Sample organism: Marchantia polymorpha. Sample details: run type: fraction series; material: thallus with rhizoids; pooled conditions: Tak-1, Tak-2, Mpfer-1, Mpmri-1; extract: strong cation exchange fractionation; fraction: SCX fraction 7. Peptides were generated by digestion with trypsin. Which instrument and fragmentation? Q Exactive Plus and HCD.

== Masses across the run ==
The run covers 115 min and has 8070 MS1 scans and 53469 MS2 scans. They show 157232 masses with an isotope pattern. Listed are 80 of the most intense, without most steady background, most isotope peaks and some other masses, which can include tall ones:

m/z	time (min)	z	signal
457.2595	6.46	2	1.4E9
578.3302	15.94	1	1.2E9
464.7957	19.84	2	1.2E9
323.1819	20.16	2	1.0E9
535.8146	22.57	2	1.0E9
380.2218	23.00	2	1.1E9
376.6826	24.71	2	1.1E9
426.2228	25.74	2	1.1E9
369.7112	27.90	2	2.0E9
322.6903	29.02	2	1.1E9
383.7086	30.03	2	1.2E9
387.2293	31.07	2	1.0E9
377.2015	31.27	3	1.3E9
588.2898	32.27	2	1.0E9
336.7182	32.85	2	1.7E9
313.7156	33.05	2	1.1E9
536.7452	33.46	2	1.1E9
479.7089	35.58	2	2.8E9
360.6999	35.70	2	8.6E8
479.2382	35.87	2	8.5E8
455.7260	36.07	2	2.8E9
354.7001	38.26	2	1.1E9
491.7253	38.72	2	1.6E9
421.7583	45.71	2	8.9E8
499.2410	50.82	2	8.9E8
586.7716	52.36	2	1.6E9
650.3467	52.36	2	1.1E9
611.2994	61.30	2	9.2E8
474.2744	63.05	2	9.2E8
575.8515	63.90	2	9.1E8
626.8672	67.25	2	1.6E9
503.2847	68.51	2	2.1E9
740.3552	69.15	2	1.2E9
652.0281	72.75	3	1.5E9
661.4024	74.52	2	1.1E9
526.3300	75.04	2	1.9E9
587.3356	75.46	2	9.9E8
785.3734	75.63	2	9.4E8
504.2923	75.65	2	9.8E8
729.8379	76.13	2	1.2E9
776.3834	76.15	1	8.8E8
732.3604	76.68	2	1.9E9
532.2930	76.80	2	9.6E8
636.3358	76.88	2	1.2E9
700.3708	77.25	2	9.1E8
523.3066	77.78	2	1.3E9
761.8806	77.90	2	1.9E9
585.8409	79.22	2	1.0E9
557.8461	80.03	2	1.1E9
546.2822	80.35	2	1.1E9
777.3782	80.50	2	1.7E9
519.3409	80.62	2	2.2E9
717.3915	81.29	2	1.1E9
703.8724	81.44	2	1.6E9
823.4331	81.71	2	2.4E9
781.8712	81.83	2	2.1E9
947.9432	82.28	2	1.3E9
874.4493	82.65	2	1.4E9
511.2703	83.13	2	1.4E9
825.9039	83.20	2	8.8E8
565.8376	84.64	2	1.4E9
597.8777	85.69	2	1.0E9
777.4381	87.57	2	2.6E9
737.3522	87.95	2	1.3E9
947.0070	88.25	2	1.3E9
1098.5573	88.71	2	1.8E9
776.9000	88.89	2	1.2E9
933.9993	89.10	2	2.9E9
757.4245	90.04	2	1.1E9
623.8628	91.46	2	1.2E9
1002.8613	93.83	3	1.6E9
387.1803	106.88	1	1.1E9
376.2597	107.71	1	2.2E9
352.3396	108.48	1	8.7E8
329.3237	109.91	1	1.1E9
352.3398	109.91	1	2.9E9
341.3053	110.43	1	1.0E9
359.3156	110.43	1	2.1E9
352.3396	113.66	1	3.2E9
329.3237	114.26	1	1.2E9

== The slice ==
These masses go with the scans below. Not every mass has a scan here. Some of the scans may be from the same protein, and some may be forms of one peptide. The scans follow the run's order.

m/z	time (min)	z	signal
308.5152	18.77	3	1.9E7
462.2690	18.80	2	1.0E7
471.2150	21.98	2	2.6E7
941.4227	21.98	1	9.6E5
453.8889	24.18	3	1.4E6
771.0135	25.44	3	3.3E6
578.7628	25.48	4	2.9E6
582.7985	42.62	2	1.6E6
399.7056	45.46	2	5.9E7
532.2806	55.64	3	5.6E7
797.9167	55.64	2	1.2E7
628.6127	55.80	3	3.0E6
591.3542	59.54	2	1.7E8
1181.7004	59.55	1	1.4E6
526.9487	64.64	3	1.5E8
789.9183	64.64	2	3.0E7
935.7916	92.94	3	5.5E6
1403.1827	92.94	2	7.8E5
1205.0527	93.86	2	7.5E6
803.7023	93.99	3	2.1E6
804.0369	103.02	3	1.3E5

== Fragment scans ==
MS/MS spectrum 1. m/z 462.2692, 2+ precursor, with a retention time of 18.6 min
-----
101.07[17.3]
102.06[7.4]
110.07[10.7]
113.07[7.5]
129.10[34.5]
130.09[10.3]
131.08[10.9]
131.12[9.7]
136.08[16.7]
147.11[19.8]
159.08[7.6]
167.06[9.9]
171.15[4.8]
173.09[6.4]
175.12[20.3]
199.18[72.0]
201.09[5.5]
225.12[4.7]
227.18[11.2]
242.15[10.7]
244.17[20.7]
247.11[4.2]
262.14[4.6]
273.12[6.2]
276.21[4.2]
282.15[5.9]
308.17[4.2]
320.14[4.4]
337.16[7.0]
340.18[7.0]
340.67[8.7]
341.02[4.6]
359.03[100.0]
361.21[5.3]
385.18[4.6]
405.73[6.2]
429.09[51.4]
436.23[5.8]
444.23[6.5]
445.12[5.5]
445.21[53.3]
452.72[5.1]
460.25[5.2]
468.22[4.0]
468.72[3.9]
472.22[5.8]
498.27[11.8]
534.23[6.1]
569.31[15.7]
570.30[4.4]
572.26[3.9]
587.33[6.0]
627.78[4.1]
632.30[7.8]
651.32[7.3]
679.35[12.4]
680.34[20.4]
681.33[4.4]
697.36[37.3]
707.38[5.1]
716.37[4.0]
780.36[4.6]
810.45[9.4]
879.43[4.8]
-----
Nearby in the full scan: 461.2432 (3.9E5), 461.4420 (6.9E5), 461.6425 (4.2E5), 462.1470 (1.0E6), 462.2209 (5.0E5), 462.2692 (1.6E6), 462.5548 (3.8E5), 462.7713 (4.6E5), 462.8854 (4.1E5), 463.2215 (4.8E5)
First choice: LIQAHVDK (confidence 0.99)
Explained peaks: immonium Q at 101.07, immonium H at 110.07, y1-H2O at 129.10, y1-NH3 at 130.09, y1 at 147.11, a2 at 199.18, b2 at 227.18, y2 at 262.14, int(AHV) at 308.17, int(QAH) at 337.16, y6-H2O(2+) at 340.18, y6-NH3(2+) at 340.67, y3 at 361.21, y7(2+) at 405.73, int(QAHV) at 436.23, y4 at 498.27, y5 at 569.31, y6-H2O at 679.35, y6-NH3 at 680.34, y6 at 697.36, y7 at 810.45

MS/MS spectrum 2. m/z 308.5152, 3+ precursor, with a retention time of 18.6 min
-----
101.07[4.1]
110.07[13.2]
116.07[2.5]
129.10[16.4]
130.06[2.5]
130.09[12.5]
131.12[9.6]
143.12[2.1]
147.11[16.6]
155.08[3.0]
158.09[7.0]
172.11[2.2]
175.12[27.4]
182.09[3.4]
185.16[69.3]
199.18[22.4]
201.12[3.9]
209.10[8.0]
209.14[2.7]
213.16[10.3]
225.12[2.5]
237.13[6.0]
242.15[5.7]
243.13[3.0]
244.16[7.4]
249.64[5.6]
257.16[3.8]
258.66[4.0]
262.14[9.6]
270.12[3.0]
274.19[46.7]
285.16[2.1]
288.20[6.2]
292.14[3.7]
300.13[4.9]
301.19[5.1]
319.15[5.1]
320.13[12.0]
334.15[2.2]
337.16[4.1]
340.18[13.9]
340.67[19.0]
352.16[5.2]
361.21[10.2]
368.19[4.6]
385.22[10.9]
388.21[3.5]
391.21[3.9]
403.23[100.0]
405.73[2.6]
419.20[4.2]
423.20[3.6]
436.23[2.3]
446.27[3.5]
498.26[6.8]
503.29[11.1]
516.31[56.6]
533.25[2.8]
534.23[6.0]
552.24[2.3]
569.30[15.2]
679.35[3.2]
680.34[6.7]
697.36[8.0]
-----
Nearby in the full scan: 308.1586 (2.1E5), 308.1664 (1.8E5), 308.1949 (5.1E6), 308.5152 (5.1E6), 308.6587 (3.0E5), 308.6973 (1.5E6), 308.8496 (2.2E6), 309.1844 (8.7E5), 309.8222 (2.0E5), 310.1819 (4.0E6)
The same neutral mass as scan 1, at another charge and at about the same time. The peaks in common include that scan's y1, y2, y3, y4, y5, y6 and y7(2+).
First choice: LIQAHVDK (confidence 0.99)
Explained peaks: immonium Q at 101.07, immonium H at 110.07, y1-H2O at 129.10, y1-NH3 at 130.09, y1 at 147.11, a2 at 199.18, y4(2+) at 249.64, y2 at 262.14, y5(2+) at 285.16, int(QAH) at 337.16, y6-H2O(2+) at 340.18, y6-NH3(2+) at 340.67, int(HVD) at 352.16, y3 at 361.21, y7(2+) at 405.73, int(AHVD) at 423.20, int(QAHV) at 436.23, y4 at 498.26, y5 at 569.30, y6-H2O at 679.35, y6-NH3 at 680.34, y6 at 697.36

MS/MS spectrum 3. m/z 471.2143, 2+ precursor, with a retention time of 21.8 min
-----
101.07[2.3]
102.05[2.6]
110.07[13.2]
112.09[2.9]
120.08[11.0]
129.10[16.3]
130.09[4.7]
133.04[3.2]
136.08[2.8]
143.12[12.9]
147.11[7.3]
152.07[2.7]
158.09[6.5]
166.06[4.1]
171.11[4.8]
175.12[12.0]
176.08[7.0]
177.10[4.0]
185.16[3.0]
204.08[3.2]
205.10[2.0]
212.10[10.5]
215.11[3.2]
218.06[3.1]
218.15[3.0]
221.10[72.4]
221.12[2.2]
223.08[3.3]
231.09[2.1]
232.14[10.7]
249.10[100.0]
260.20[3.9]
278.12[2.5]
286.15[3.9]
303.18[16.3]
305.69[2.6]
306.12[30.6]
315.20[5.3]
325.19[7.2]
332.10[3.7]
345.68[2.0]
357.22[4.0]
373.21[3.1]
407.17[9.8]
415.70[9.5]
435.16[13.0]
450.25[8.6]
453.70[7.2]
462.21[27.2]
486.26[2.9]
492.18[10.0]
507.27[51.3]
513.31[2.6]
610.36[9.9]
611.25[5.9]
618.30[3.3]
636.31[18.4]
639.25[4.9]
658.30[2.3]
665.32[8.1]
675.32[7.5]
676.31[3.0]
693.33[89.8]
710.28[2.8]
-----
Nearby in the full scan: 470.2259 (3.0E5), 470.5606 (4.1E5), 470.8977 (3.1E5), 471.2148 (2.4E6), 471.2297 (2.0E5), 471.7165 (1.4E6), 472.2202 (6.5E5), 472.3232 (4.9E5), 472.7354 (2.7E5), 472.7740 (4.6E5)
First choice: [Gln->pyro-Glu]-QHGEGFAGR (confidence 0.99)
Explained peaks: immonium Q at 101.07, immonium E at 102.05, immonium H at 110.07, immonium R-NH3 at 112.09, immonium F at 120.08, y1-NH3 at 158.09, y1 at 175.12, int(GF-CO) at 177.10, int(GF) at 205.10, y2-NH3 at 215.11, a2 at 221.10, b2-H2O at 231.09, y2 at 232.14, b2 at 249.10, a3 at 278.12, y3-NH3 at 286.15, y3 at 303.18, b3 at 306.12, a4 at 407.17, y8(2+) at 415.70, b4 at 435.16, y4 at 450.25, precursor-H2O(2+) at 462.21, b5 at 492.18, y5 at 507.27, a6 at 611.25, y6-H2O at 618.30, y6 at 636.31, b6 at 639.25, y7-H2O at 675.32, y7-NH3 at 676.31, y7 at 693.33, b7 at 710.28

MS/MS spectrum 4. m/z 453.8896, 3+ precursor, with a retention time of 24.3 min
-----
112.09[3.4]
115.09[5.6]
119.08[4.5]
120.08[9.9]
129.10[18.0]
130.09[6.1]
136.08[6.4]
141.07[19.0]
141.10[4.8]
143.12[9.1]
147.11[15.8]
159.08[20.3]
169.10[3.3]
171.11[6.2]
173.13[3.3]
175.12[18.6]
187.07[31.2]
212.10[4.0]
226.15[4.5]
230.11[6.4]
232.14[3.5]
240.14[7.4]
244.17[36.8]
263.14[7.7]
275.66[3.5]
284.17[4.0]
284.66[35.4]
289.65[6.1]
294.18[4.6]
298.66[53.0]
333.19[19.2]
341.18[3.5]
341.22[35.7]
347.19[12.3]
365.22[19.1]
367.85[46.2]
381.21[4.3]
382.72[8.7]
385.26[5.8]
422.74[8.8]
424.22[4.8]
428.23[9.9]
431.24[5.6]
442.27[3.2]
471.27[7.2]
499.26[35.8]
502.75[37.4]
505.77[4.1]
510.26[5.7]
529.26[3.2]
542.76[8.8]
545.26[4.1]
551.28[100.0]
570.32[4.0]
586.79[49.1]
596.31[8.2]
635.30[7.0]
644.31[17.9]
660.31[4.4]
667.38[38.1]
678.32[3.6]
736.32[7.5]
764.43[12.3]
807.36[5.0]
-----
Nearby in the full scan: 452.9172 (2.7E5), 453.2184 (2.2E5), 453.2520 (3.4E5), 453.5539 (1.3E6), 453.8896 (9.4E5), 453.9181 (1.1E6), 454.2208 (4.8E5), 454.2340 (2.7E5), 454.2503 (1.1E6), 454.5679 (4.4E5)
First choice: ADAPC[Carbamidomethyl]DTSRPLR with an M+1 precursor (confidence 0.99)
Explained peaks: immonium R-NH3 at 112.09, a2 at 159.08, y1 at 175.12, b2 at 187.07, a3 at 230.11, y6(2+) at 365.22, y9(3+) at 367.85, y3 at 385.26, y7(2+) at 422.74, y8(2+) at 502.75, y9-NH3(2+) at 542.76, y9(2+) at 551.28, y10(2+) at 586.79, y11-H2O(2+) at 635.30, y11(2+) at 644.31

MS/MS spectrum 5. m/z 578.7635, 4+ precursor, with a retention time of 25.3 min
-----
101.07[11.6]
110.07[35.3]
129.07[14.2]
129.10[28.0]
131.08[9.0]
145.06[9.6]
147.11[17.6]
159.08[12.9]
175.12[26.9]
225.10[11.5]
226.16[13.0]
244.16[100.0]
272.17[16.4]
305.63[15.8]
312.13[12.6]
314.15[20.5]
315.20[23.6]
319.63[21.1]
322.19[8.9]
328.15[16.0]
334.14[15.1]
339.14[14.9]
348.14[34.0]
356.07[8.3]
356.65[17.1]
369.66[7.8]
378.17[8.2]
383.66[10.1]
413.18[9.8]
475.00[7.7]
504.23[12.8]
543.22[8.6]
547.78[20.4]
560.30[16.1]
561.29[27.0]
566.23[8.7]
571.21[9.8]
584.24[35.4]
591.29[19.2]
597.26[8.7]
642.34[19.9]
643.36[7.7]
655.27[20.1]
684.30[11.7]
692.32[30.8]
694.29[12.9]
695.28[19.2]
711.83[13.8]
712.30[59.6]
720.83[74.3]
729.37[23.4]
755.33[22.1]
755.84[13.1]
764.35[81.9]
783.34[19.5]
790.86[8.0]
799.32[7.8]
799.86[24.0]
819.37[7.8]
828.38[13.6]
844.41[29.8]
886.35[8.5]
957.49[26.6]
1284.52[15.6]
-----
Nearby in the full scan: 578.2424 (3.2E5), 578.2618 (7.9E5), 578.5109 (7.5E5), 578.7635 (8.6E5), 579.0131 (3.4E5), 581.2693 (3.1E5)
First choice: SSHTGNAGASGSDSHLDSPTEAPK with an M+2 precursor (confidence 0.99)
Explained peaks: int(AG-CO) at 101.07, immonium H at 110.07, int(AG) at 129.07, y1-H2O at 129.10, int(TG-CO) at 131.08, int(SG) at 145.06, y1 at 147.11, int(TG) at 159.08, int(SH) at 225.10, y2-H2O at 226.16, y2 at 244.16, b3 at 312.13, int(NAGA) at 314.15, y3 at 315.20, b7-NH3(2+) at 319.63, b7(2+) at 328.15, b8-NH3(2+) at 348.14, b8(2+) at 356.65, b9-NH3(2+) at 383.66, b4 at 413.18, y10(2+) at 547.78, b6-H2O at 566.23, b6 at 584.24, y11(2+) at 591.29, y6 at 642.34, b7 at 655.27, a8 at 684.30, y13(2+) at 692.32, b8-H2O at 694.29, b8-NH3 at 695.28, y14-H2O(2+) at 711.83, b8 at 712.30, y14(2+) at 720.83, y7 at 729.37, y15-H2O(2+) at 755.33, y15-NH3(2+) at 755.84, y15(2+) at 764.35, b9 at 783.34, y16-H2O(2+) at 790.86, y16(2+) at 799.86, y17-H2O(2+) at 819.37, y17(2+) at 828.38, y8 at 844.41, y9 at 957.49

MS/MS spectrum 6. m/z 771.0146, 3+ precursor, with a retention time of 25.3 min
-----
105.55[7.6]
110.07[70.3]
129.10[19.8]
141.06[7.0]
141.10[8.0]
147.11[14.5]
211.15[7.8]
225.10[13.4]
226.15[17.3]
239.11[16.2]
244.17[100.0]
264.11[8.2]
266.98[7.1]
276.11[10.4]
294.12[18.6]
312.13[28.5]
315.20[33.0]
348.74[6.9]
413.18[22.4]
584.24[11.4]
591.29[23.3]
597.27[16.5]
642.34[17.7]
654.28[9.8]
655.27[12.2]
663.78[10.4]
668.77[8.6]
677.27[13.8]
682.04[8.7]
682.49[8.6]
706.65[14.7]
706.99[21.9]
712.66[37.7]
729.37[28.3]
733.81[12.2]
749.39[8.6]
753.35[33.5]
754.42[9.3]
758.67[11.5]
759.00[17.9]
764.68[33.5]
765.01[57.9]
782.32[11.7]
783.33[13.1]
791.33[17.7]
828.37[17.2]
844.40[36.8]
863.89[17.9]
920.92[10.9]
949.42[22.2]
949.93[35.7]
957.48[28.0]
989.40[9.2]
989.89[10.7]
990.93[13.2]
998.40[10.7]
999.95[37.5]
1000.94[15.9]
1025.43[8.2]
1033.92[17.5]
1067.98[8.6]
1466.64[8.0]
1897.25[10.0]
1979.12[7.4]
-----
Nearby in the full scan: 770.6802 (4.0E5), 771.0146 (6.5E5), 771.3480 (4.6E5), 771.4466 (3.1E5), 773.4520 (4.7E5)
First choice: SSHTGNAGASGSDSHLDSPTEAPK with an M+1 precursor (confidence 0.99)
Explained peaks: immonium H at 110.07, y1-H2O at 129.10, y1 at 147.11, int(SH) at 225.10, y2-H2O at 226.15, int(HT) at 239.11, y2 at 244.17, b3-H2O at 294.12, b3 at 312.13, y3 at 315.20, b4 at 413.18, b6 at 584.24, y11(2+) at 591.29, y6 at 642.34, b7 at 655.27, b15-NH3(2+) at 668.77, b15(2+) at 677.27, y22(3+) at 712.66, y7 at 729.37, b16(2+) at 733.81, precursor-H2O(3+) at 764.68, precursor-NH3(3+) at 765.01, b17-H2O(2+) at 782.32, b9 at 783.33, b17(2+) at 791.33, y17(2+) at 828.37, y8 at 844.40, y18(2+) at 863.89, y19(2+) at 920.92, y20(2+) at 949.42, y20(2+)+i at 949.93, y9 at 957.48, b21-H2O(2+) at 989.40, b21-NH3(2+) at 989.89, y21-H2O(2+) at 990.93, b21(2+) at 998.40, y21(2+) at 999.95, b22-NH3(2+) at 1025.43, b22(2+) at 1033.92, b16 at 1466.64

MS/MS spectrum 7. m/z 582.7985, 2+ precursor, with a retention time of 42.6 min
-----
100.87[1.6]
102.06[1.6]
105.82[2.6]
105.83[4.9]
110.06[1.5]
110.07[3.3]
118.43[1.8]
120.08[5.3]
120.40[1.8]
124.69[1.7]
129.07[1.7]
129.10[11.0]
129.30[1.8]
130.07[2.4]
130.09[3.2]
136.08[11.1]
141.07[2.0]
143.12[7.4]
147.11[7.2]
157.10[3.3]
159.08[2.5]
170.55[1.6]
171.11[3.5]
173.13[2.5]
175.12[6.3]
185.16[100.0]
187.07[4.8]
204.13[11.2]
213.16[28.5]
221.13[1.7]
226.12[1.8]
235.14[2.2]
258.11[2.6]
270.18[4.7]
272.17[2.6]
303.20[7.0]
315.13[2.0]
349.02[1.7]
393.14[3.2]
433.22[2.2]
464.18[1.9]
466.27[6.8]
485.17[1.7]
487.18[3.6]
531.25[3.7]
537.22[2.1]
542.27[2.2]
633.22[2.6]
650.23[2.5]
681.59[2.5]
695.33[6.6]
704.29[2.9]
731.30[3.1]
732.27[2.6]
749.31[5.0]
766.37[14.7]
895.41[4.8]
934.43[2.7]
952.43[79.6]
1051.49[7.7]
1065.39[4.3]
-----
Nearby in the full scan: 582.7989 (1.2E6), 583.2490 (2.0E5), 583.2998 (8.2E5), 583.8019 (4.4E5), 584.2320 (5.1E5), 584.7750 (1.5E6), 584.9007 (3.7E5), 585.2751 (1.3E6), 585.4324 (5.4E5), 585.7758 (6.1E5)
First choice: LVGEANDYVGK (confidence 0.99)
Explained peaks: immonium E at 102.06, y1-H2O at 129.10, y1-NH3 at 130.09, immonium Y at 136.08, y1 at 147.11, int(VG) at 157.10, int(GE-CO) at 159.08, a2 at 185.16, int(GE) at 187.07, y2 at 204.13, b2 at 213.16, int(GEA) at 258.11, b3 at 270.18, y3 at 303.20, int(EAN) at 315.13, int(NDY) at 393.14, int(ANDY) at 464.18, y4 at 466.27, y6 at 695.33, y7 at 766.37, y8 at 895.41, y9-H2O at 934.43, y9 at 952.43, y10 at 1051.49

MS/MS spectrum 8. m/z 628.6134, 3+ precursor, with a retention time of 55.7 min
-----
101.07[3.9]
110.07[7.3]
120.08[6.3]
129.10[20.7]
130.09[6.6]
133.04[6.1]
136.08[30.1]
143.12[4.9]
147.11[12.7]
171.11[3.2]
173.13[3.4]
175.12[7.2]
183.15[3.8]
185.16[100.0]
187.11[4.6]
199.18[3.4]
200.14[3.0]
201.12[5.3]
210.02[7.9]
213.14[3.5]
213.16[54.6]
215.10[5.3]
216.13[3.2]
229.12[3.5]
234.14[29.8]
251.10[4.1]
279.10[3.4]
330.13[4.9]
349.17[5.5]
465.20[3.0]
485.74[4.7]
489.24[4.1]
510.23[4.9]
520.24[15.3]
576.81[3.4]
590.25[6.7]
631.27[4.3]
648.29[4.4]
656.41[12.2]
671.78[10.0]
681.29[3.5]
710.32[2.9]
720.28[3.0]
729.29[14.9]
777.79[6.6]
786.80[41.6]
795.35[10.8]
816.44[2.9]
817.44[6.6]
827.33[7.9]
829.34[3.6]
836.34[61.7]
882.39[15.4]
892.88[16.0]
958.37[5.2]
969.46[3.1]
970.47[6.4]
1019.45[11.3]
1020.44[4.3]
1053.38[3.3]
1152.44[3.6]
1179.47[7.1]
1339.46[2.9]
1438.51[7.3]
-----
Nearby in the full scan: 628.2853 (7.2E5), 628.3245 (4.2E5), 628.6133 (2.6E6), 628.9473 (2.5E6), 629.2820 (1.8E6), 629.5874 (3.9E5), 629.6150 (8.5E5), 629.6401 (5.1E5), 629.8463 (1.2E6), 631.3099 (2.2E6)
First choice: VLVDDYC[Carbamidomethyl]HSFQGNDSK (confidence 0.99)
Explained peaks: immonium Q at 101.07, immonium H at 110.07, immonium F at 120.08, y1-H2O at 129.10, y1-NH3 at 130.09, immonium C(cam) at 133.04, immonium Y at 136.08, y1 at 147.11, a2 at 185.16, int(VD-CO) at 187.11, b2 at 213.16, int(VD) at 215.10, y2-H2O at 216.13, y2 at 234.14, int(DY-CO) at 251.10, int(DY) at 279.10, int(VDD) at 330.13, y3 at 349.17, y9(2+) at 510.23, y5 at 520.24, y10(2+) at 590.25, y6-NH3 at 631.27, y6 at 648.29, y11(2+) at 671.78, y12-H2O(2+) at 720.28, y12(2+) at 729.29, y13-H2O(2+) at 777.79, y13(2+) at 786.80, y7 at 795.35, y14-H2O(2+) at 827.33, y14(2+) at 836.34, y8 at 882.39, y15(2+) at 892.88, y9 at 1019.45, y10 at 1179.47

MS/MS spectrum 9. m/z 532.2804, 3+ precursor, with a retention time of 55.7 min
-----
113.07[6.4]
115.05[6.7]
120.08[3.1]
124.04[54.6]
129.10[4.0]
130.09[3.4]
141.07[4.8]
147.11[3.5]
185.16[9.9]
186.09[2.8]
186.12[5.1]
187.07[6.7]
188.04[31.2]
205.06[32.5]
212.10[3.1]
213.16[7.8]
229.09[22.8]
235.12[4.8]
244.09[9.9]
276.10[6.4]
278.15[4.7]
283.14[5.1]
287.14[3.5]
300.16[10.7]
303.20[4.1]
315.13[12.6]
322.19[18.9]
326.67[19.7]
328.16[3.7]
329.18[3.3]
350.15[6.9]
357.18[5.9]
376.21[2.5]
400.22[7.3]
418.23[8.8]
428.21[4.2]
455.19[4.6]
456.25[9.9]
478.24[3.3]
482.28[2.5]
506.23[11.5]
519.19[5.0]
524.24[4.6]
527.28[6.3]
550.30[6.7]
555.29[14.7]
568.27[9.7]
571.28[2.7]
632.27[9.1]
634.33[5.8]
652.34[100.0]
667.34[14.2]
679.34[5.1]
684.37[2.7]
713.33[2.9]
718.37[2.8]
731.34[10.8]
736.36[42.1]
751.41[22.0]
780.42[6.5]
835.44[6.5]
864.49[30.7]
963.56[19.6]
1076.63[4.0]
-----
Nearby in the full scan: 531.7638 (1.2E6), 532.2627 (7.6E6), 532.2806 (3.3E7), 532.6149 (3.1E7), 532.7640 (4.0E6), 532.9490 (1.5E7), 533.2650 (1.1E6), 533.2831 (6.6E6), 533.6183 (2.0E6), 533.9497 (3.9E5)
First choice: GM[Oxidation]AGGEIVIVPHDGVK (confidence 0.99)
Explained peaks: int(GG) at 115.05, y1-H2O at 129.10, y1-NH3 at 130.09, b2-CH4SO at 141.07, y1 at 147.11, int(IV-CO) at 185.16, int(AGG) at 186.09, int(GE) at 187.07, b2 at 205.06, b3-CH4SO at 212.10, int(IV) at 213.16, int(PH) at 235.12, int(GGE) at 244.09, b3 at 276.10, y5(2+) at 278.15, y3 at 303.20, int(AGGE) at 315.13, y6(2+) at 326.67, int(PHD) at 350.15, int(GGEI) at 357.18, y7(2+) at 376.21, y4-H2O at 400.22, y4 at 418.23, b6-CH4SO at 455.19, y9(2+) at 482.28, int(PHDGV) at 506.23, b6 at 519.19, y5 at 555.29, b7-CH4SO at 568.27, b7 at 632.27, y6-H2O at 634.33, y6 at 652.34, b8-CH4SO at 667.34, b8-H2O at 713.33, b8 at 731.34, y7 at 751.41, b9-CH4SO at 780.42, y8 at 864.49, y9 at 963.56, y10 at 1076.63

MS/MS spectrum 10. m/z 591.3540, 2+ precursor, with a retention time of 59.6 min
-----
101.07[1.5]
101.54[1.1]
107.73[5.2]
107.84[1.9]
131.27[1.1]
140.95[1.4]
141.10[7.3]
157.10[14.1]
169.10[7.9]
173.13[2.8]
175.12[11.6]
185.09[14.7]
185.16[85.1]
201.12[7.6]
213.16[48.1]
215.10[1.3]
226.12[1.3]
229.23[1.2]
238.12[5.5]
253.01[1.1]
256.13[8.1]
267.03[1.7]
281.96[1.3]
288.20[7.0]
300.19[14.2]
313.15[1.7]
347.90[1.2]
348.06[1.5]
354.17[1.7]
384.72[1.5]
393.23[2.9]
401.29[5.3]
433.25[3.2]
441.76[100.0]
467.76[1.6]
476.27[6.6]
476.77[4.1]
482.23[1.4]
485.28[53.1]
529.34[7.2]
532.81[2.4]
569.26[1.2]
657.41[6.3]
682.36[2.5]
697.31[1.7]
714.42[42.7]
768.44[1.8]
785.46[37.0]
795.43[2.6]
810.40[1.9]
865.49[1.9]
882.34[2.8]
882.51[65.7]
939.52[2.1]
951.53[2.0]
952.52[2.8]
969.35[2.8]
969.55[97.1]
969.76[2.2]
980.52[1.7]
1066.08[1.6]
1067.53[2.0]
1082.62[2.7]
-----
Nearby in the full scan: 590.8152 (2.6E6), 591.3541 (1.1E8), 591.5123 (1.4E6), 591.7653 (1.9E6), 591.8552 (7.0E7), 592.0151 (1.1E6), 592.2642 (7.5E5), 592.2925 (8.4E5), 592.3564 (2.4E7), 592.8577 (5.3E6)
First choice: VISPAGQQLLR (confidence 0.99)
Explained peaks: immonium Q at 101.07, int(PA-CO) at 141.10, int(SP-CO) at 157.10, int(PA) at 169.10, int(IS-CO) at 173.13, y1 at 175.12, int(SP) at 185.09, a2 at 185.16, int(IS) at 201.12, b2 at 213.16, int(PAG) at 226.12, int(SPA-H2O) at 238.12, int(SPA) at 256.13, y2 at 288.20, b3 at 300.19, int(SPAG) at 313.15, int(PAGQ) at 354.17, y7-NH3(2+) at 384.72, y7(2+) at 393.23, y3 at 401.29, y8-NH3(2+) at 433.25, y8(2+) at 441.76, y9-H2O(2+) at 476.27, y9-NH3(2+) at 476.77, int(PAGQQ) at 482.23, y9(2+) at 485.28, y4 at 529.34, y10-H2O(2+) at 532.81, y5 at 657.41, y6 at 714.42, y7-NH3 at 768.44, y7 at 785.46, y8-NH3 at 865.49, y8 at 882.51, y9-H2O at 951.53, y9-NH3 at 952.52, y9 at 969.55, y10 at 1082.62

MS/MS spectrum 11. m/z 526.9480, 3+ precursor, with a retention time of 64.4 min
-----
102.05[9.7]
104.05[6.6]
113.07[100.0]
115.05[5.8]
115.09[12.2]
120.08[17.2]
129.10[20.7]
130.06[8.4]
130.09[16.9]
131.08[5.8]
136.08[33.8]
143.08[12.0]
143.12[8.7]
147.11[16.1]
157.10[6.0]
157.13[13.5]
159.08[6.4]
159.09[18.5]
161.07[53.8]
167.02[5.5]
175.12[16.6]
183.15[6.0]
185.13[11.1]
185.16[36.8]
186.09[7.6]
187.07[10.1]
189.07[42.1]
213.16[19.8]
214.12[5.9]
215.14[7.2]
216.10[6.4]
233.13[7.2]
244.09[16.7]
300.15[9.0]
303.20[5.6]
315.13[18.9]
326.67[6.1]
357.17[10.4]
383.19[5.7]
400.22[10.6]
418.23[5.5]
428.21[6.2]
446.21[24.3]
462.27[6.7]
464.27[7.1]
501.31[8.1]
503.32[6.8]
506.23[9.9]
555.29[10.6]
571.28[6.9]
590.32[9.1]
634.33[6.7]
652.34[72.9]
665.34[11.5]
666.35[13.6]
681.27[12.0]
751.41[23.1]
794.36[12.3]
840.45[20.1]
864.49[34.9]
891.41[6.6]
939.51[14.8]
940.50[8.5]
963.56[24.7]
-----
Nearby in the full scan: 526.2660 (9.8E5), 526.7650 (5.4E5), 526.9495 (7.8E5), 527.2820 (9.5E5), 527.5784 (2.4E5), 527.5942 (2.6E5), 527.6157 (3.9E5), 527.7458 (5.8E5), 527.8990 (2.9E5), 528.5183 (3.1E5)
Relative to scan 9, the neutral mass is about 16.00 Da lighter. Shared peaks include scan 9's y3, y4, y5, y6, y6(2+), y7, y8 and y9. Moved by the same mass: scan 9's b2 to 189.07.
First choice: GMAGGEIVIVPHDGVK (confidence 0.99)
Explained peaks: immonium E at 102.05, immonium M at 104.05, y1-H2O at 129.10, y1-NH3 at 130.09, y1 at 147.11, a2 at 161.07, int(AGG) at 186.09, b2 at 189.07, int(GGE) at 244.09, int(GEI) at 300.15, y3 at 303.20, int(AGGE) at 315.13, y6(2+) at 326.67, int(GGEI) at 357.17, y4-H2O at 400.22, y4 at 418.23, int(PHDGV) at 506.23, y5 at 555.29, y6-H2O at 634.33, y6 at 652.34, y7 at 751.41, y8 at 864.49, y9 at 963.56

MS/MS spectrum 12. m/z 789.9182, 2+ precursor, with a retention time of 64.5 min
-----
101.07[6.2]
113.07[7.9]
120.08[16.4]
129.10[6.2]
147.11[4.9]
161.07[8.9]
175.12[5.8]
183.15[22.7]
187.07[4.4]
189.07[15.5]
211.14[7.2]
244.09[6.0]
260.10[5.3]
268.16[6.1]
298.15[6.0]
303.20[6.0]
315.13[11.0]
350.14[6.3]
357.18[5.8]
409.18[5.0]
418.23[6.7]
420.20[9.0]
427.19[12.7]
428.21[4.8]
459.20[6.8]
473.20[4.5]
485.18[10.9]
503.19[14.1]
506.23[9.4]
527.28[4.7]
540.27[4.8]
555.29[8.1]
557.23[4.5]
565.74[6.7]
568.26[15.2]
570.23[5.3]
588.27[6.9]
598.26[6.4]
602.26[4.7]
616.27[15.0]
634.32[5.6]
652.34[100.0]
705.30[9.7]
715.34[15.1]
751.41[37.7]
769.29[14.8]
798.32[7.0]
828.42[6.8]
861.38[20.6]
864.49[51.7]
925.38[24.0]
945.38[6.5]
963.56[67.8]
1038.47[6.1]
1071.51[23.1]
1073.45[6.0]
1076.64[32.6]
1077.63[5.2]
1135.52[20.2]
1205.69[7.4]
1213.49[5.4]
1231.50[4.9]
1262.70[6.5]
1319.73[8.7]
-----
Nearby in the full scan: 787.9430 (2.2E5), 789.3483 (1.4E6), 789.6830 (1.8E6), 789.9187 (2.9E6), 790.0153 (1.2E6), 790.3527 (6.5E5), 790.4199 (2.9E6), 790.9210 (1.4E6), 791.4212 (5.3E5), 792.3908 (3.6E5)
Same neutral mass as scan 11, in a different charge state and at about the same time. The peaks in common include scan 11's y1, y3, y4, y5, y6, y7, y8 and y9.
First choice: GMAGGEIVIVPHDGVK (confidence 0.99)
Explained peaks: y1-H2O at 129.10, y1 at 147.11, a2 at 161.07, int(GE) at 187.07, b2 at 189.07, int(GGE) at 244.09, b3 at 260.10, y3 at 303.20, int(AGGE) at 315.13, int(PHD) at 350.14, int(GGEI) at 357.18, int(HDGV) at 409.18, y4 at 418.23, b6-H2O at 485.18, b6 at 503.19, int(PHDGV) at 506.23, y5 at 555.29, a7 at 588.27, b7-H2O at 598.26, b7 at 616.27, y6-H2O at 634.32, y6 at 652.34, b8 at 715.34, y7 at 751.41, b9 at 828.42, y8 at 864.49, y9 at 963.56, y10 at 1076.64, y11 at 1205.69, y12 at 1262.70, y13 at 1319.73

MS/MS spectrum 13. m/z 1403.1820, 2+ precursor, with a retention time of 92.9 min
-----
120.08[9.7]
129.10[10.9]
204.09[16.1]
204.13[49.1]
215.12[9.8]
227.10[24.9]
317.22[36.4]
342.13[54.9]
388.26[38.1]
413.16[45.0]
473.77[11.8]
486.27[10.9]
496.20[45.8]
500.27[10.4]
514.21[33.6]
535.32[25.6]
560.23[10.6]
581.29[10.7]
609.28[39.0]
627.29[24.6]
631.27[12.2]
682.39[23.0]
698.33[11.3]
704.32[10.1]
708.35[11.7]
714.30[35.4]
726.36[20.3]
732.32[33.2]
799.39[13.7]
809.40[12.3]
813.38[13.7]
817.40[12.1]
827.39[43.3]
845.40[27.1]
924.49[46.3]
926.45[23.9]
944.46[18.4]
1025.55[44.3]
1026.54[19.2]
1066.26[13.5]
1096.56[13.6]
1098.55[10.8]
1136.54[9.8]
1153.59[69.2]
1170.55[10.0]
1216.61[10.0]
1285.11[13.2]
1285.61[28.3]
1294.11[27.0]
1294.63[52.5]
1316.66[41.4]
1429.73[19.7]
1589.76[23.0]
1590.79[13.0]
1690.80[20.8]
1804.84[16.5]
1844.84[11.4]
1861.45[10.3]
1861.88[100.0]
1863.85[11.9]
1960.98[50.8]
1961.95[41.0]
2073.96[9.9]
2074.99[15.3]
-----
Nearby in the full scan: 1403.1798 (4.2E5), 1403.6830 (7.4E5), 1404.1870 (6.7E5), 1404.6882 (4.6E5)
First choice: FAPEDATIVGNTC[Carbamidomethyl]LYGATGGQFFALGK (confidence 0.99)
Explained peaks: immonium F at 120.08, y1-H2O at 129.10, y2 at 204.13, int(PE) at 227.10, y3 at 317.22, int(PED) at 342.13, y4 at 388.26, int(APED) at 413.16, int(PEDAT) at 514.21, y5 at 535.32, b5 at 560.23, int(PEDATI) at 627.29, b6 at 631.27, y6 at 682.39, b7-H2O at 714.30, b7 at 732.32, a8 at 817.40, b8-H2O at 827.39, b8 at 845.40, y9 at 924.49, b9-H2O at 926.45, b9 at 944.46, y10 at 1025.55, y11 at 1096.56, y12 at 1153.59, y25-H2O(2+) at 1285.11, y25-NH3(2+) at 1285.61, y25(2+) at 1294.11, y13 at 1316.66, y14 at 1429.73, y15 at 1589.76, y16 at 1690.80, y17 at 1804.84, y18-NH3 at 1844.84, y18 at 1861.88, b18-H2O at 1863.85, y19 at 1960.98

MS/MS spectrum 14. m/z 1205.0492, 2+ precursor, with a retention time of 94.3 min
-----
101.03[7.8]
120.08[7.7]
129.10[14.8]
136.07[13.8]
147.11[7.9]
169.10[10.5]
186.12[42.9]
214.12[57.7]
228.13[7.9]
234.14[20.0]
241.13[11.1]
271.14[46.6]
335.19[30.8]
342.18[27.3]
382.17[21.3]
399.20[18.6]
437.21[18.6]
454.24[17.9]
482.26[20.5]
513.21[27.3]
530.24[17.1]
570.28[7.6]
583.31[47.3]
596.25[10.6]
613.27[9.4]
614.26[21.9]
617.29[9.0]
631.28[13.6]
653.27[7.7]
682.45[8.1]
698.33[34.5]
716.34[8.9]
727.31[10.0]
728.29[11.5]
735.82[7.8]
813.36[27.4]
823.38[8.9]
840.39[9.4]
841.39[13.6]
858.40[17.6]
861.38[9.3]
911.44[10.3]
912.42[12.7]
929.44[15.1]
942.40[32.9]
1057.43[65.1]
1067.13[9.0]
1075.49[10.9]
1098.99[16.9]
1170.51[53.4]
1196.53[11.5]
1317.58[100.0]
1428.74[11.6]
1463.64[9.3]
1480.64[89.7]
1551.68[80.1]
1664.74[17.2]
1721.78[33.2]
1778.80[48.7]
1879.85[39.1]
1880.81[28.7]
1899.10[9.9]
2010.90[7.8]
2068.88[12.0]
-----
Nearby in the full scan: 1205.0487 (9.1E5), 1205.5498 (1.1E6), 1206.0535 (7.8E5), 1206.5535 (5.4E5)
First choice: NVGAGMTGGLAYFLDEDDTFTSK (confidence 0.99)
Explained peaks: immonium F at 120.08, y1-H2O at 129.10, immonium Y at 136.07, y1 at 147.11, a2 at 186.12, b2 at 214.12, int(VGA) at 228.13, y2 at 234.14, b3 at 271.14, y3 at 335.19, b4 at 342.18, b5-NH3 at 382.17, b5 at 399.20, y4 at 482.26, b6-NH3 at 513.21, b6 at 530.24, y5 at 583.31, b7-H2O at 613.27, b7-NH3 at 614.26, b7 at 631.28, y6 at 698.33, b9-H2O at 727.31, b9-NH3 at 728.29, y7 at 813.36, b10-H2O at 840.39, b10-NH3 at 841.39, b10 at 858.40, y15(2+) at 861.38, b11-H2O at 911.44, b11-NH3 at 912.42, b11 at 929.44, y8 at 942.40, y9 at 1057.43, b12-NH3 at 1075.49, y10 at 1170.51, precursor-NH3(2+) at 1196.53, y11 at 1317.58, y12-NH3 at 1463.64, y12 at 1480.64, y13 at 1551.68, y14 at 1664.74, y15 at 1721.78, y16 at 1778.80, y17 at 1879.85, y18 at 2010.90

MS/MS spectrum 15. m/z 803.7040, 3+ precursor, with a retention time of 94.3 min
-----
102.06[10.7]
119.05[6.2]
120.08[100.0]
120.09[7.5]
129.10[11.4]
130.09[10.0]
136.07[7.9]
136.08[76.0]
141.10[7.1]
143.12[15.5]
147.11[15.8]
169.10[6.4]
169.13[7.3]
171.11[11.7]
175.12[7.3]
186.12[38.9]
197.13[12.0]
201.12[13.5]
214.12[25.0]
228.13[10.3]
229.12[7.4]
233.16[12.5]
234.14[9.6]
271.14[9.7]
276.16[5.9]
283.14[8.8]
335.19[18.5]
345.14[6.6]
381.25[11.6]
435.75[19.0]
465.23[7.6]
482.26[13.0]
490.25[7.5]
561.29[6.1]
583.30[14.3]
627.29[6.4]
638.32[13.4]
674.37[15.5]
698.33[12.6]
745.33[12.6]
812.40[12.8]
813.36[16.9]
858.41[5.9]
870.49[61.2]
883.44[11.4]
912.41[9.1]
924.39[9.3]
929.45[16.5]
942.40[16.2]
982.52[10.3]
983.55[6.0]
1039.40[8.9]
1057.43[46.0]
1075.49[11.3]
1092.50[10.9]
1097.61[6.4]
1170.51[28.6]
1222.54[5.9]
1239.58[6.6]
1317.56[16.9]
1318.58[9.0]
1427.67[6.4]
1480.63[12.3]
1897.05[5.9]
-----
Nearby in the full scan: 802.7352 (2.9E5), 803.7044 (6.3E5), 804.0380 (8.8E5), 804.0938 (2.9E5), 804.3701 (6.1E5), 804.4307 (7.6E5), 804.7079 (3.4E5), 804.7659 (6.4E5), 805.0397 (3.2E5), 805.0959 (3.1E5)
Same neutral mass as scan 14, in a different charge state and at about the same time. Shared peaks include scan 14's y5, y6, y7, y8, y9, y10, y11 and y12.
First choice: NVGAGMTGGLAYFLDEDDTFTSK (confidence 0.99)
Explained peaks: immonium E at 102.06, immonium F at 120.08, y1-H2O at 129.10, y1-NH3 at 130.09, immonium Y at 136.08, y1 at 147.11, a2 at 186.12, int(LD-CO) at 201.12, b2 at 214.12, int(LD) at 229.12, y2 at 234.14, b3 at 271.14, y3 at 335.19, y4-NH3 at 465.23, y4 at 482.26, y5 at 583.30, y6 at 698.33, b9 at 745.33, y7 at 813.36, b10 at 858.41, b11-NH3 at 912.41, y8-H2O at 924.39, b11 at 929.45, y8 at 942.40, y9-H2O at 1039.40, y9 at 1057.43, b12-NH3 at 1075.49, b12 at 1092.50, y10 at 1170.51, b13-NH3 at 1222.54, b13 at 1239.58, y11 at 1317.56, y12 at 1480.63
Probable second peptide in the scan: AVGDQVLEAVTTENLPVLAVDEK/3 at m/z 804.10, with b2 at 171.11, b3 at 228.13, y2 at 276.16, y4 at 490.25, y5 at 561.29, y6 at 674.37, y8 at 870.49, b9 at 883.44, b10 at 982.52, y10 at 1097.61

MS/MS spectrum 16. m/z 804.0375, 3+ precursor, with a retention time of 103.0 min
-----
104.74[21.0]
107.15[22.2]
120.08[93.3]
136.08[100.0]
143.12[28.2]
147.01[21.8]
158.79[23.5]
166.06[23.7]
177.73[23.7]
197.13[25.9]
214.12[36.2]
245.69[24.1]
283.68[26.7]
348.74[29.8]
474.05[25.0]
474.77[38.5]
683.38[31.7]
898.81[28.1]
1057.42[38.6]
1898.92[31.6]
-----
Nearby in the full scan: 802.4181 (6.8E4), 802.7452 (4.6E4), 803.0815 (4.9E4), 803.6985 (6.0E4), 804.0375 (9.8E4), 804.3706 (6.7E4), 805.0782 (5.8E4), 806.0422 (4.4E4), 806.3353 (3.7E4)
First choice: NVGAGMTGGLAYFLDEDDTFTSK with an M+1 precursor (confidence 0.60); else something else (confidence 0.40)
Explained peaks: immonium F at 120.08, immonium Y at 136.08, b2 at 214.12, y9 at 1057.42

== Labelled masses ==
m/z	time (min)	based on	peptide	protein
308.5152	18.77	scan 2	LIQAHVDK	glutamate synthase (ferredoxin) (A0A176VWF3)
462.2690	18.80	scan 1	LIQAHVDK	glutamate synthase (ferredoxin) (A0A176VWF3)
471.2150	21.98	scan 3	[Gln->pyro-Glu]-QHGEGFAGR	glutamate synthase (ferredoxin) (A0A176VWF3)
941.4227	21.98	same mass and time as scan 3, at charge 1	[Gln->pyro-Glu]-QHGEGFAGR	glutamate synthase (ferredoxin) (A0A176VWF3)
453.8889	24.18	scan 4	ADAPC[Carbamidomethyl]DTSRPLR with an M+1 precursor	Protein SCAI (A0A176WGX8)
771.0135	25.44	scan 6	SSHTGNAGASGSDSHLDSPTEAPK with an M+1 precursor	Protein SCAI (A0A176WGX8)
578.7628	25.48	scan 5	SSHTGNAGASGSDSHLDSPTEAPK with an M+2 precursor	Protein SCAI (A0A176WGX8)
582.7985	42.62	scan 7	LVGEANDYVGK	glutamate synthase (ferredoxin) (A0A176VWF3)
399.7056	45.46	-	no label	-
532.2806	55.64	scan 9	GM[Oxidation]AGGEIVIVPHDGVK	glutamate synthase (ferredoxin) (A0A176VWF3)
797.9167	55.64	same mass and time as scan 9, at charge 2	GM[Oxidation]AGGEIVIVPHDGVK	glutamate synthase (ferredoxin) (A0A176VWF3)
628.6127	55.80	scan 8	VLVDDYC[Carbamidomethyl]HSFQGNDSK	Protein SCAI (A0A176WGX8)
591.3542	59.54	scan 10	VISPAGQQLLR	glutamate synthase (ferredoxin) (A0A176VWF3)
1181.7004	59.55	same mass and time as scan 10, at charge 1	VISPAGQQLLR	glutamate synthase (ferredoxin) (A0A176VWF3)
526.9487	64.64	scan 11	GMAGGEIVIVPHDGVK	glutamate synthase (ferredoxin) (A0A176VWF3)
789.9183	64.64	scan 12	GMAGGEIVIVPHDGVK	glutamate synthase (ferredoxin) (A0A176VWF3)
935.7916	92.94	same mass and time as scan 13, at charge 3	FAPEDATIVGNTC[Carbamidomethyl]LYGATGGQFFALGK	glutamate synthase (ferredoxin) (A0A176VWF3)
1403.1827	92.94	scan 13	FAPEDATIVGNTC[Carbamidomethyl]LYGATGGQFFALGK	glutamate synthase (ferredoxin) (A0A176VWF3)
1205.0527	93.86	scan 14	NVGAGMTGGLAYFLDEDDTFTSK	glutamate synthase (ferredoxin) (A0A176VWF3)
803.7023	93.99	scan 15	NVGAGMTGGLAYFLDEDDTFTSK	glutamate synthase (ferredoxin) (A0A176VWF3)
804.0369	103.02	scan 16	NVGAGMTGGLAYFLDEDDTFTSK with an M+1 precursor (uncertain)	glutamate synthase (ferredoxin) (A0A176VWF3), if the peptide is right

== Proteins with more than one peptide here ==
- Scans 1, 2, 3, 7, 9, 10, 11, 12, 13, 14 and 15: 7 peptides of glutamate synthase (ferredoxin) (AXG93_3217s1470, A0A176VWF3). These scans cover residues 1412-1420, 1445-1498, 1539-1561, 1572-1582 and 1584-1591 of its 1641 residues. Scan 16 may belong here too.
- Scans 4, 5, 6 and 8: 3 peptides of Protein SCAI (AXG93_3242s1120, A0A176WGX8). These scans cover residues 158-173, 188-199 and 340-363 of its 669 residues.